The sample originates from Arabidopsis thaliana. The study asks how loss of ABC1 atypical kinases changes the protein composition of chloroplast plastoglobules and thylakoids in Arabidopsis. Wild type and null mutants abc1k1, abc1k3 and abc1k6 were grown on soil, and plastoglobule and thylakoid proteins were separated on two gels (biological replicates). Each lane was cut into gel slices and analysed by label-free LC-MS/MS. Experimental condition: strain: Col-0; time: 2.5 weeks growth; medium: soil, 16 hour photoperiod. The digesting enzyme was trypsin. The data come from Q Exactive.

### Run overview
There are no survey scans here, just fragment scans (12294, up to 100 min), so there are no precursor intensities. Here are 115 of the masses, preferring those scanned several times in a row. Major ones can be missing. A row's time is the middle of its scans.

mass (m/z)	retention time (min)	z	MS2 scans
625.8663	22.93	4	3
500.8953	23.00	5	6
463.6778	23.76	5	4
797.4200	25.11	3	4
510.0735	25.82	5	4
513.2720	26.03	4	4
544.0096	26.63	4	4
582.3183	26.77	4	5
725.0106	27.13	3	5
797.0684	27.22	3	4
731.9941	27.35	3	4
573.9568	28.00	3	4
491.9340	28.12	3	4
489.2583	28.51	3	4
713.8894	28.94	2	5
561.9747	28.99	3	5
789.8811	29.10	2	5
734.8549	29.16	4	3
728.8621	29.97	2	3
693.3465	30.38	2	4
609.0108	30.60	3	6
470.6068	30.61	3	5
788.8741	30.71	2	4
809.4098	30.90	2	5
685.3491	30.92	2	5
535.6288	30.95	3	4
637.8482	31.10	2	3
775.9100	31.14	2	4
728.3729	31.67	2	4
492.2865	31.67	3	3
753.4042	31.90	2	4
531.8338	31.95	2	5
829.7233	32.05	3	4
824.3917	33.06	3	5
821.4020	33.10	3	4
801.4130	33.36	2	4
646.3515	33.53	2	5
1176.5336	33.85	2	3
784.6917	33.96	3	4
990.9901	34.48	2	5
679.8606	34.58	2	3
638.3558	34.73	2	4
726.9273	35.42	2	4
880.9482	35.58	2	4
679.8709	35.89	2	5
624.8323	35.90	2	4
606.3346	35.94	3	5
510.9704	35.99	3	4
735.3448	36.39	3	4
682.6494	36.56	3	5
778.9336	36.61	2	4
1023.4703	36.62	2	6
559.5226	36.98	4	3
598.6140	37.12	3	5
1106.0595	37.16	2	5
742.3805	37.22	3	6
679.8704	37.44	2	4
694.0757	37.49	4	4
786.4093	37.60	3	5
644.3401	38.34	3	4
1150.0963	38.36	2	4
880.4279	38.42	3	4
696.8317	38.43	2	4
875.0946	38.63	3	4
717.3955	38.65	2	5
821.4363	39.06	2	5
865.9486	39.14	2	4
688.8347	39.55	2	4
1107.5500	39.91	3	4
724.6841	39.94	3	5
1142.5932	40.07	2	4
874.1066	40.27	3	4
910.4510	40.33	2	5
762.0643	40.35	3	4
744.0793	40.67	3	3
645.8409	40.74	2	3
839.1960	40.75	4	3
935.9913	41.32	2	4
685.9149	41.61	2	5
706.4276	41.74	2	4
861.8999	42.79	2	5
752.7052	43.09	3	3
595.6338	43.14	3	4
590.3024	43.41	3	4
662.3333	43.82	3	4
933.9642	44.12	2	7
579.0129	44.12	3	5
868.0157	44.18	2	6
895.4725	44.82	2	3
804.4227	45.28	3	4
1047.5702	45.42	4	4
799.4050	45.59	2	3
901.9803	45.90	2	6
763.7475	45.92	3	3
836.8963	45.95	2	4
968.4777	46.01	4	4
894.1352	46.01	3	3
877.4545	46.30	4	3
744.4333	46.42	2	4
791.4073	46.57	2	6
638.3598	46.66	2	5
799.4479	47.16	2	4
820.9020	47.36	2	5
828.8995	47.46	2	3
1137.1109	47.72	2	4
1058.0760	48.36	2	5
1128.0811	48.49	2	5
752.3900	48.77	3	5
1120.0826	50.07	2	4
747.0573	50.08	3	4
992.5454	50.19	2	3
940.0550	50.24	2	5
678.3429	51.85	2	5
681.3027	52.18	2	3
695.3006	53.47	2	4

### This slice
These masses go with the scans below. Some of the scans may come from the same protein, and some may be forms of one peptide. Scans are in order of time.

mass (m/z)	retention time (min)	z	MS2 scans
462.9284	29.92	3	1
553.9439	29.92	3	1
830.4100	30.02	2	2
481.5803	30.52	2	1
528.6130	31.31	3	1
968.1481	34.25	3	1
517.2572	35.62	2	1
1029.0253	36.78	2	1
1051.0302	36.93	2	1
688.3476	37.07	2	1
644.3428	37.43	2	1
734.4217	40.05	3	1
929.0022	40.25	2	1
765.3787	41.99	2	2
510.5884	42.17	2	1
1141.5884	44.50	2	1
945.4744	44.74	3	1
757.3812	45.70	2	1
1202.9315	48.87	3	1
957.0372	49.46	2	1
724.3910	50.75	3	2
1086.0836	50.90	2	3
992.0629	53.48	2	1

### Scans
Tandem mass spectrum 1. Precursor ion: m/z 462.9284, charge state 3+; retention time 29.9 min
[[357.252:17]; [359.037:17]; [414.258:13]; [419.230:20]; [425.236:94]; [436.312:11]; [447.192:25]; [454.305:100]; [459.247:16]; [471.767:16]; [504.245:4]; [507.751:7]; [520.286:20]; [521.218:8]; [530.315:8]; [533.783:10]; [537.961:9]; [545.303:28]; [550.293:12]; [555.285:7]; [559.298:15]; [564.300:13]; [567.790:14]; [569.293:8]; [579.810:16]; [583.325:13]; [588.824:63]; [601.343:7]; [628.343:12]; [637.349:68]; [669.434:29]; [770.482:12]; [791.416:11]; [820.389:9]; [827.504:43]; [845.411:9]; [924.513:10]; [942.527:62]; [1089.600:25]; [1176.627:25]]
Possible sequences: {"LPSFDGTSKPPLK": 0.99}
Source protein: Uridylate kinase PUMPKIN, chloroplastic (PUMPKIN, Q9LSA9)
Matched peaks: 357.25 (y3), 414.26 (y8++), 425.24 (y12+++), 447.19 (int PSFD), 454.31 (y4), 471.77 (y9++), 545.30 (y10++), 555.29 (b11-H2O++), 564.30 (b11++), 579.81 (y11-H2O++), 588.82 (y11++), 628.34 (y12-H2O++), 637.35 (y12++), 669.43 (y6), 770.48 (y7), 827.50 (y8), 924.51 (y9-H2O), 942.53 (y9), 1089.60 (y10), 1176.63 (y11)

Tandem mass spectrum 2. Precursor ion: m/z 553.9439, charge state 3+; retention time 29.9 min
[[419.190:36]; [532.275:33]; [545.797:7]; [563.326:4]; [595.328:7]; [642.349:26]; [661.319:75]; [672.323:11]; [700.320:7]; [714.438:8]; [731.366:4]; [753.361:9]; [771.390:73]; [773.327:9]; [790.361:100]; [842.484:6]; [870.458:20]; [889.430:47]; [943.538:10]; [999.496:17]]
Possible sequences: {"VKDGEIEVEEIDER": 0.90}
Source protein: Dehydrodolichyl diphosphate synthase 2 (At5g58770, Q56Y11)
Matched peaks: 419.19 (y3), 532.28 (y4), 642.35 (b6), 661.32 (y5), 771.39 (b7), 773.33 (y6-NH3), 790.36 (y6), 870.46 (b8), 889.43 (y7), 999.50 (b9)

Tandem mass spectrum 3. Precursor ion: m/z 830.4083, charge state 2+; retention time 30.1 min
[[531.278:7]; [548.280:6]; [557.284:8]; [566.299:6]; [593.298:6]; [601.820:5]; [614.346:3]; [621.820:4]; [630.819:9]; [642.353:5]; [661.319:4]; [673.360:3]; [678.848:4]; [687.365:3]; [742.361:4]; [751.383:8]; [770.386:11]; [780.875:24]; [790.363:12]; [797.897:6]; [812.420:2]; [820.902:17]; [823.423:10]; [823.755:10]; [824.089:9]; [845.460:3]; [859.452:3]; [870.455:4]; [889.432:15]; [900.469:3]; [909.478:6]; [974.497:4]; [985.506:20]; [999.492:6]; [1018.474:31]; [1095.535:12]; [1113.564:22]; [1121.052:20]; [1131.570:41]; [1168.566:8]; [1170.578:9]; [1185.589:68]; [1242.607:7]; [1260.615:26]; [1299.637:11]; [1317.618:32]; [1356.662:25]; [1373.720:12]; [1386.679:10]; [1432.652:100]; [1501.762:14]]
The same neutral mass as scan 2, in a different charge state and at about the same time. Recurring here: that scan's b6, b8, b9, y5, y6 and y7.
Possible sequences: {"VKDGEIEVEEIDER": 0.99}
Source protein: Dehydrodolichyl diphosphate synthase 2 (At5g58770, Q56Y11)
Matched peaks: 557.28 (y9-H2O++), 642.35 (b6), 661.32 (y5), 780.88 (y13++), 790.36 (y6), 870.46 (b8), 889.43 (y7), 999.49 (b9), 1018.47 (y8), 1113.56 (y9-H2O), 1131.57 (y9), 1242.61 (y10-H2O), 1260.62 (y10), 1299.64 (y11-H2O), 1317.62 (y11), 1356.66 (b12), 1432.65 (y12)

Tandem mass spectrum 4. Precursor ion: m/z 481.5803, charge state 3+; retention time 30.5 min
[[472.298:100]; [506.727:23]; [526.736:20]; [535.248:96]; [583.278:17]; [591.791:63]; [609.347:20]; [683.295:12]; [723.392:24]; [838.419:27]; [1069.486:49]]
Possible sequences: {"IFLGC[Propionamide]DNHPLSR": 0.75}
Source protein: NAD(P)-binding Rossmann-fold superfamily protein (EMB2799, Q8VZB1), if the peptide is right
Matched peaks: 526.74 (y9-NH3++), 535.25 (y9++), 583.28 (y10-NH3++), 591.79 (y10++), 609.35 (y5), 723.39 (y6), 838.42 (y7), 1069.49 (y9)

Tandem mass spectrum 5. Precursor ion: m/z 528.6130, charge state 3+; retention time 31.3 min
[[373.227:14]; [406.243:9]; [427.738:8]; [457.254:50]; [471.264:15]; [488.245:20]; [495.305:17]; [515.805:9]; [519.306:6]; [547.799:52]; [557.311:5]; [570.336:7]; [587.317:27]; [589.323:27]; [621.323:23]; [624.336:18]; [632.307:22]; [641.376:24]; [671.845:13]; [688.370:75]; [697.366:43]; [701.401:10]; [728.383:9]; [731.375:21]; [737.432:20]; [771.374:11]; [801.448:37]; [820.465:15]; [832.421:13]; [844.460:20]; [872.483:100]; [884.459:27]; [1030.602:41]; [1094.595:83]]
Possible sequences: {"GALTM[Oxidation]PLM[Oxidation]IEGYKK": 0.99}
Source protein: Tocopherol O-methyltransferase, chloroplastic (VTE4, Q9ZSK1)
Matched peaks: 471.26 (int PLM[Oxidation]I), 515.81 (y9-CH4SO++), 547.80 (y9++), 589.32 (y10-CH4SO++), 621.32 (y10++), 624.34 (y5), 671.85 (y11++), 728.38 (y12++), 737.43 (y6), 820.47 (y7-CH4SO), 884.46 (y7), 1030.60 (y9-CH4SO), 1094.60 (y9)

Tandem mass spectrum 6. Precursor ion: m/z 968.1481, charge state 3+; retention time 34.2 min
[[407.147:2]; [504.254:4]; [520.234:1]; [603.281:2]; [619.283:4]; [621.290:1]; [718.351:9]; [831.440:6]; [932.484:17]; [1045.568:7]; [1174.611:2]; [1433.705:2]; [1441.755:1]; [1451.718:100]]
Possible sequences: {"ELYMALEKGSDTLLDTTDAVGRFSNR": 0.60}
Source protein: Vacuolar fusion protein CCZ1 homolog A (CCZ1A, F4I2S4), if the peptide is right
Matched peaks: 619.28 (b11++), 1174.61 (y22-H2O++), 1433.71 (b13-H2O), 1451.72 (b13)

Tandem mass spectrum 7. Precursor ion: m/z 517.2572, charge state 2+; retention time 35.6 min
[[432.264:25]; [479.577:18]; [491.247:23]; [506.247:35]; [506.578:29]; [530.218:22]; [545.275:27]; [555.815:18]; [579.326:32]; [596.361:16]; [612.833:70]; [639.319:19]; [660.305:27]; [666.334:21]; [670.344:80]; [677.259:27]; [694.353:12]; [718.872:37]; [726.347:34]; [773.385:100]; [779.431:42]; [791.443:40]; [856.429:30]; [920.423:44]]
Possible sequences: {"IM[Oxidation]LDWDPK": 0.80}
Source protein: Small ribosomal subunit protein uS3x (RPS3C, Q9FJA6), if the peptide is right
Matched peaks: 545.28 (y4), 660.31 (y5), 726.35 (b6-CH4SO), 773.39 (y6), 920.42 (y7)

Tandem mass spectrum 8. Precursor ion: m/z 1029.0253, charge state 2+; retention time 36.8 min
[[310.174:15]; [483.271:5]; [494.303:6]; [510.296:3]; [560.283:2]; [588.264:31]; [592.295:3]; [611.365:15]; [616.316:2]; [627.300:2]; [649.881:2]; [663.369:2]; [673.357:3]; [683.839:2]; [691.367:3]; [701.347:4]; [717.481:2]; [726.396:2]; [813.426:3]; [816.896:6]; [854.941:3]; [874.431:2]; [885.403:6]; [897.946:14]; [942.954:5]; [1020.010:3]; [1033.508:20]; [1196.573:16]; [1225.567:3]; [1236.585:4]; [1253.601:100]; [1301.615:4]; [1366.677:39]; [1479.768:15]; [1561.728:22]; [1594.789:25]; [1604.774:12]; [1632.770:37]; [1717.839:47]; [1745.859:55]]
Possible sequences: {"VYSIDLIGYGYSDKPNPR": 0.99}
Source protein: hypothetical protein (AT9943_LOCUS19608, A0A7G2F8W7)
Matched peaks: 483.27 (y4), 611.37 (y5), 627.30 (y11++), 663.37 (a6), 673.36 (b6-H2O), 683.84 (y12++), 691.37 (b6), 726.40 (y6), 813.43 (y7), 897.95 (y16++), 1020.01 (prec-H2O++), 1033.51 (y9), 1196.57 (y10), 1236.59 (y11-NH3), 1253.60 (y11), 1366.68 (y12), 1479.77 (y13), 1594.79 (y14)

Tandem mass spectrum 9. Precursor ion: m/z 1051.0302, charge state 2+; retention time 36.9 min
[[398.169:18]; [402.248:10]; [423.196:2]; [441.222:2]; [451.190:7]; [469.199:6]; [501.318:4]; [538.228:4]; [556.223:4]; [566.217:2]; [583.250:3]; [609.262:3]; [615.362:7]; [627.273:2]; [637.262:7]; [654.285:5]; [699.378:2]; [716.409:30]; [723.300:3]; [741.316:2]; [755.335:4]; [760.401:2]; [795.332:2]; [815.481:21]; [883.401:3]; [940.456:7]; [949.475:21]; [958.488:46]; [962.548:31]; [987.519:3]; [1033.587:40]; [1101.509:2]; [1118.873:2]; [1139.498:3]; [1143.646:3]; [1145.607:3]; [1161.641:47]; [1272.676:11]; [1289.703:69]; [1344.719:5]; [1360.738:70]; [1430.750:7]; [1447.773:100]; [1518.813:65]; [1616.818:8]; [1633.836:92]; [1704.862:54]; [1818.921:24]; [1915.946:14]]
Possible sequences: {"ANPNADASAQQAFVTNVINR": 0.99}
Source protein: GDSL esterase/lipase ESM1 (ESM1, Q9LJG3)
Matched peaks: 398.17 (int PNAD), 402.25 (y3), 451.19 (b5-NH3), 501.32 (y4), 566.22 (b6-NH3), 583.25 (b6), 615.36 (y5), 637.26 (b7-NH3), 654.29 (b7), 699.38 (y6-NH3), 716.41 (y6), 741.32 (b8), 795.33 (b9-NH3), 815.48 (y7), 949.48 (y18-H2O++), 958.49 (y18++), 962.55 (y8), 1033.59 (y9), 1143.65 (y10-H2O), 1161.64 (y10), 1272.68 (y11-NH3), 1289.70 (y11), 1360.74 (y12), 1430.75 (y13-NH3), 1447.77 (y13), 1518.81 (y14), 1616.82 (y15-NH3), 1633.84 (y15), 1704.86 (y16), 1818.92 (y17)

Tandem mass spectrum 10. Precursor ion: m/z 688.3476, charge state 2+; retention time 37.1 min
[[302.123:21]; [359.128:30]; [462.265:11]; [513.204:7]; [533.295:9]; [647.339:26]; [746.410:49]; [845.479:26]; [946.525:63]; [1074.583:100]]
Possible sequences: {"DWGATVVNADLSK": 0.99}
Source protein: Protein HIGH CHLOROPHYLL FLUORESCENCE PHENOTYPE 244, chloroplastic (HCF244, O65502)
Matched peaks: 462.27 (y4), 513.20 (b5-H2O), 533.30 (y5), 647.34 (y6), 746.41 (y7), 845.48 (y8), 946.53 (y9), 1074.58 (y11)

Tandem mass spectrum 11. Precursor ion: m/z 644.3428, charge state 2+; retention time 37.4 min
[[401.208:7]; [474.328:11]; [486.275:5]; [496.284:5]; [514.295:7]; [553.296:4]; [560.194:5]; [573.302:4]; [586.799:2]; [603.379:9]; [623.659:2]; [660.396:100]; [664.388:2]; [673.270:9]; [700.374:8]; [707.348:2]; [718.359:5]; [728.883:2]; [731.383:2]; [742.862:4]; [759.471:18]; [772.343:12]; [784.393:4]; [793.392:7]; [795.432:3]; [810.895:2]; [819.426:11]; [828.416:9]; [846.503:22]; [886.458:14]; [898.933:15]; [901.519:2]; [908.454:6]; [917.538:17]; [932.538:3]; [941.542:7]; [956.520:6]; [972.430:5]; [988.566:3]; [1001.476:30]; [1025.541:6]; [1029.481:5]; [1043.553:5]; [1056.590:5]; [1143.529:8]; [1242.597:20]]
Possible sequences: no confident match

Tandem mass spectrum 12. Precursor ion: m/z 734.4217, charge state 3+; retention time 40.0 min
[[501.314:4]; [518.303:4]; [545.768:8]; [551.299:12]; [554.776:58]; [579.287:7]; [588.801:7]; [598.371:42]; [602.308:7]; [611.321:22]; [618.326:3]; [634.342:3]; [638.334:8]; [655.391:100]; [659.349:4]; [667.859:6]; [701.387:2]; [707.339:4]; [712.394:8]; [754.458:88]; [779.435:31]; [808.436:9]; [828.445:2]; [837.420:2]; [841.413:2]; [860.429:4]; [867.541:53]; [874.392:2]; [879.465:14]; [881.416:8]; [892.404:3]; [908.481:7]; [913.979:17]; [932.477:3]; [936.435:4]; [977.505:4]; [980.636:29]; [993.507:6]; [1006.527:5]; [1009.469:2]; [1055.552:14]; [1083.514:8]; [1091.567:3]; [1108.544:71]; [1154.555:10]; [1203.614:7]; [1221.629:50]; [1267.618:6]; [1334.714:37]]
Possible sequences: {"VQSHVSIGANDLLIVGPGVLGR": 0.99}
Source protein: NAD(P)-binding Rossmann-fold superfamily protein (EMB2799, Q8VZB1)
Matched peaks: 501.31 (y5), 545.77 (b11-H2O++), 551.30 (b5), 554.78 (b11++), 598.37 (y6), 602.31 (b12-H2O++), 611.32 (b12++), 638.33 (b6), 655.39 (y7), 659.35 (b13-NH3++), 667.86 (b13++), 754.46 (y8), 808.44 (b8), 867.54 (y9), 879.47 (b9), 980.64 (y10), 993.51 (b10), 1108.54 (b11), 1203.61 (b12-H2O), 1221.63 (b12), 1334.71 (b13)

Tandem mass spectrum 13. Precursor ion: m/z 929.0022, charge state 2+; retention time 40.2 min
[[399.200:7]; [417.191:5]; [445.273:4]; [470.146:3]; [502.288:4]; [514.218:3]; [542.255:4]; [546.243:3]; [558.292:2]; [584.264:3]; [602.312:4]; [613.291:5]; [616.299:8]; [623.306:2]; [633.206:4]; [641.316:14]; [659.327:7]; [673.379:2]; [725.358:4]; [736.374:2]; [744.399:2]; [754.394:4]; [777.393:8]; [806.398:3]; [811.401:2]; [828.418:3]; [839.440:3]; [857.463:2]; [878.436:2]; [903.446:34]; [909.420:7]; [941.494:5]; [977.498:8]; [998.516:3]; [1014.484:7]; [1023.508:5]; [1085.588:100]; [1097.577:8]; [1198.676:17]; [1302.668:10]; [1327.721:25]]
Possible sequences: {"LTDSIEIPESVEVLGQK": 0.90}
Source protein: Probable plastid-lipid-associated protein 1, chloroplastic (PAP1, O81439)
Matched peaks: 417.19 (b4), 445.27 (y4), 641.32 (b6-H2O), 659.33 (b6), 673.38 (y6), 754.39 (b7-H2O), 998.52 (b9), 1085.59 (y10), 1198.68 (y11), 1327.72 (y12)

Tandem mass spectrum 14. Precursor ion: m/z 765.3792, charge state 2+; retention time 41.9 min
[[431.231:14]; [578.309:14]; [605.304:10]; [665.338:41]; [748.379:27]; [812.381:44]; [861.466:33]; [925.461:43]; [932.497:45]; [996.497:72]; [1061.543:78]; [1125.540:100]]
Possible sequences: {"SGFIEALM[Oxidation]SFQQR": 0.99}
Source protein: Dehydrodolichyl diphosphate synthase 2 (At5g58770, Q56Y11)
Matched peaks: 431.23 (y3), 578.31 (y4), 605.30 (b6), 665.34 (y5), 748.38 (y6-CH4SO), 812.38 (y6), 861.47 (y7-CH4SO), 925.46 (y7), 932.50 (y8-CH4SO), 996.50 (y8), 1061.54 (y9-CH4SO), 1125.54 (y9)

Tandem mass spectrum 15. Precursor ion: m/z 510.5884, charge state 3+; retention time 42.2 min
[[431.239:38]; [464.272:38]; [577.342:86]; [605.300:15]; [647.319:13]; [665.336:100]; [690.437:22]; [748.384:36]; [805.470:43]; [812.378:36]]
The same neutral mass as scan 14, in a different charge state and at about the same time. Recurring here: that scan's b6, y3, y5 and y6.
Possible sequences: {"SGFIEALM[Oxidation]SFQQR": 0.90}
Source protein: Dehydrodolichyl diphosphate synthase 2 (At5g58770, Q56Y11)
Matched peaks: 431.24 (y3), 605.30 (b6), 647.32 (y5-H2O), 665.34 (y5), 812.38 (y6)

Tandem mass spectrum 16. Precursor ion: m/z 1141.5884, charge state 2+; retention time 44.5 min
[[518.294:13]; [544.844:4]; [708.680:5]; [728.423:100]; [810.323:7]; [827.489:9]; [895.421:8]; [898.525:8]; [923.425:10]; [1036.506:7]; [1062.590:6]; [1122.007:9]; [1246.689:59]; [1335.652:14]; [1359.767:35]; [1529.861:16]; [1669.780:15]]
Possible sequences: {"LC[Carbamidomethyl]GFM[Oxidation]QGLIGQYAVPILEEK": 0.90}
Source protein: Protein HIGH CHLOROPHYLL FLUORESCENCE PHENOTYPE 244, chloroplastic (HCF244, O65502)
Matched peaks: 518.29 (y4), 728.42 (y6), 810.32 (b7), 827.49 (y7), 895.42 (a8), 898.53 (y8), 923.43 (b8), 1036.51 (b9), 1246.69 (y11), 1359.77 (y12), 1529.86 (y14)

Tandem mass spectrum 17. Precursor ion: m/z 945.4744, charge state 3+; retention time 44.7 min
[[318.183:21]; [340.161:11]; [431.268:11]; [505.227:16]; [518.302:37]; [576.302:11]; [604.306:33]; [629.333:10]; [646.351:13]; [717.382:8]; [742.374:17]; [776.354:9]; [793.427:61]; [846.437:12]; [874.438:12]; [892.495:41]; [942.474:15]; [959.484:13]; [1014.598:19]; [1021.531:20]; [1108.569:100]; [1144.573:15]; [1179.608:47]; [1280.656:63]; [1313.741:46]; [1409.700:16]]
Possible sequences: {"LFEDVLQNGAGPANGATASEVFQSLGGGK": 0.99}
Source protein: Protein TIC 40, chloroplastic (TIC40, Q9FMD5)
Matched peaks: 318.18 (y4), 340.16 (int GPAN), 431.27 (y5), 505.23 (b4), 518.30 (y6), 576.30 (a5), 604.31 (b5), 629.33 (y7-NH3), 646.35 (y7), 717.38 (b6), 793.43 (y8), 874.44 (y19++), 892.50 (y9), 942.47 (b8-NH3), 959.48 (b8), 1021.53 (y10), 1108.57 (y11), 1144.57 (b11), 1179.61 (y12), 1280.66 (y13), 1409.70 (b14-NH3)

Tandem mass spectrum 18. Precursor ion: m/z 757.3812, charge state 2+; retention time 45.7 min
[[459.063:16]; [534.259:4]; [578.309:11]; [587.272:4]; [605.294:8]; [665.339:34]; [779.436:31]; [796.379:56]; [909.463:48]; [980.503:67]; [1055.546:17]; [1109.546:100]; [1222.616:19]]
Relative to scan 15, this peptide measures about 16.00 Da lighter. Recurring here: scan 15's b6 and y5. Shifted by that mass: that scan's y6 to 796.38.
Possible sequences: {"SGFIEALMSFQQR": 0.99}
Source protein: Dehydrodolichyl diphosphate synthase 2 (At5g58770, Q56Y11)
Matched peaks: 534.26 (b5), 578.31 (y4), 605.29 (b6), 665.34 (y5), 796.38 (y6), 909.46 (y7), 980.50 (y8), 1109.55 (y9), 1222.62 (y10)

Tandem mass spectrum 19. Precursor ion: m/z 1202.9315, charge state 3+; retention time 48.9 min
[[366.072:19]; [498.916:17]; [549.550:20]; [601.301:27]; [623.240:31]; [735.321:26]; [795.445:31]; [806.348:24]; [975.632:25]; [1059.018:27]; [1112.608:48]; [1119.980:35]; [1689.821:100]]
Possible sequences: {"EDDVYIAPAQVVTQAAFVPEAPLTTTDYPAM[Oxidation]PVA": 0.60}
Source protein: Small ribosomal subunit protein uS3x (RPS3C, Q9FJA6), if the peptide is right
Matched peaks: 601.30 (y6), 735.32 (b6), 806.35 (b7), 1689.82 (y16)

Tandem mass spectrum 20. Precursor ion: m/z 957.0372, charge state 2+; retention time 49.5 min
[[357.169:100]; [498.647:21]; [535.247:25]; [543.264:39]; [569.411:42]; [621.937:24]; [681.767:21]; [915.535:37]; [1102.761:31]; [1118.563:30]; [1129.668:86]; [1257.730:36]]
Possible sequences: {"DIQWLQTITNMPILVK": 0.90}
Source protein: (S)-2-hydroxy-acid oxidase (AT9943_LOCUS11023, A0A7G2EKV9)
Matched peaks: 543.26 (b4), 569.41 (y5), 915.54 (y8), 1129.67 (y10), 1257.73 (y11)

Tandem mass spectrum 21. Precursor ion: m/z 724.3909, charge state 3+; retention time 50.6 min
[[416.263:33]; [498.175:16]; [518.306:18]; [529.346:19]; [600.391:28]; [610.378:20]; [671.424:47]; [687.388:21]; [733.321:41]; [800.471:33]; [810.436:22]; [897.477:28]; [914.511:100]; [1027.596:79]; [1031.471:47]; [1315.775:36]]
Possible sequences: {"TPGFSGADLANLLNEAAILAGR": 0.90}
Source protein: ATP-dependent zinc metalloprotease FTSH 2, chloroplastic (FTSH2, O80860) (or a close relative)
Matched peaks: 416.26 (y4), 529.35 (y5), 600.39 (y6), 671.42 (y7), 733.32 (b8), 800.47 (y8), 897.48 (y9-NH3), 914.51 (y9), 1027.60 (y10), 1031.47 (b11)

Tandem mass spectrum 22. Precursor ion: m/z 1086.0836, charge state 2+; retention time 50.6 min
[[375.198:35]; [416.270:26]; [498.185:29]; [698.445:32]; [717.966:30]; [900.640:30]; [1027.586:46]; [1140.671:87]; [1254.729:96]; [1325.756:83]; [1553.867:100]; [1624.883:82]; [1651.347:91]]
Possible sequences: {"TPGFSGADLANLLNEAAILAGR": 0.90}
Source protein: ATP-dependent zinc metalloprotease FTSH 2, chloroplastic (FTSH2, O80860) (or a close relative)
Matched peaks: 416.27 (y4), 1027.59 (y10), 1140.67 (y11), 1254.73 (y12), 1325.76 (y13), 1553.87 (y15), 1624.88 (y16)

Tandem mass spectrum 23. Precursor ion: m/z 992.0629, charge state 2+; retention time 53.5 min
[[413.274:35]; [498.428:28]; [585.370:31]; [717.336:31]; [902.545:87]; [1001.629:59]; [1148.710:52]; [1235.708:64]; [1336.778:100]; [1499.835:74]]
Possible sequences: {"WILAYTSFVGLFPLLSR": 0.90}
Source protein: Probable plastid-lipid-associated protein 1, chloroplastic (PAP1, O81439)
Matched peaks: 585.37 (y5), 902.55 (y8), 1001.63 (y9), 1235.71 (y11), 1336.78 (y12), 1499.84 (y13)

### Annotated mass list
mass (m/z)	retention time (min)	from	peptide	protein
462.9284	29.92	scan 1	LPSFDGTSKPPLK	PUMPKIN
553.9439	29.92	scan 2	VKDGEIEVEEIDER	At5g58770
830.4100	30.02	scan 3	VKDGEIEVEEIDER	At5g58770
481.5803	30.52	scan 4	IFLGC[Propionamide]DNHPLSR (uncertain)	NAD(P)-binding Rossmann-fold superfamily protein (Q8VZB1), if the peptide is right
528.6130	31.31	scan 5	GALTM[Oxidation]PLM[Oxidation]IEGYKK	VTE4
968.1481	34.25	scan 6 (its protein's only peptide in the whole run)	ELYMALEKGSDTLLDTTDAVGRFSNR (uncertain)	CCZ1A, if the peptide is right (rests on one peptide)
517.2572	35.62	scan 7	IM[Oxidation]LDWDPK (uncertain)	RPS3C, if the peptide is right
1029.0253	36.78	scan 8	VYSIDLIGYGYSDKPNPR	hypothetical protein (A0A7G2F8W7)
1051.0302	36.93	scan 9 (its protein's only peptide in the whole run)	ANPNADASAQQAFVTNVINR	ESM1 (rests on one peptide)
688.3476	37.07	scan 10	DWGATVVNADLSK	HCF244
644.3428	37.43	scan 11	not assigned	-
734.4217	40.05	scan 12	VQSHVSIGANDLLIVGPGVLGR	NAD(P)-binding Rossmann-fold superfamily protein (Q8VZB1)
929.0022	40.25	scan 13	LTDSIEIPESVEVLGQK	PAP1
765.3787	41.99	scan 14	SGFIEALM[Oxidation]SFQQR	At5g58770
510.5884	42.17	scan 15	SGFIEALM[Oxidation]SFQQR	At5g58770
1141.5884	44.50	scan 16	LC[Carbamidomethyl]GFM[Oxidation]QGLIGQYAVPILEEK	HCF244
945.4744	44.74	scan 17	LFEDVLQNGAGPANGATASEVFQSLGGGK	TIC40
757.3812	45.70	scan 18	SGFIEALMSFQQR	At5g58770
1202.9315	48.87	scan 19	EDDVYIAPAQVVTQAAFVPEAPLTTTDYPAM[Oxidation]PVA (uncertain)	RPS3C, if the peptide is right
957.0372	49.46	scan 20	DIQWLQTITNMPILVK	(S)-2-hydroxy-acid oxidase (A0A7G2EKV9)
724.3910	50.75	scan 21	TPGFSGADLANLLNEAAILAGR	FTSH2 (or a close relative)
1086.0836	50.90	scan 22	TPGFSGADLANLLNEAAILAGR	FTSH2 (or a close relative)
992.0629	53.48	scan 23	WILAYTSFVGLFPLLSR	PAP1

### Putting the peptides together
- Scans 2, 3, 14, 15 and 18: 2 peptides of Dehydrodolichyl diphosphate synthase 2 (At5g58770, Q56Y11). These scans cover residues 222-235 and 289-301 of its 310 residues.
- Scans 10 and 16: 2 peptides of Protein HIGH CHLOROPHYLL FLUORESCENCE PHENOTYPE 244, chloroplastic (HCF244, O65502). These scans cover residues 122-134 and 222-241 of its 395 residues.
- Scans 13 and 23: 2 peptides of Probable plastid-lipid-associated protein 1, chloroplastic (PAP1, O81439). These scans cover residues 146-162 and 227-243 of its 318 residues.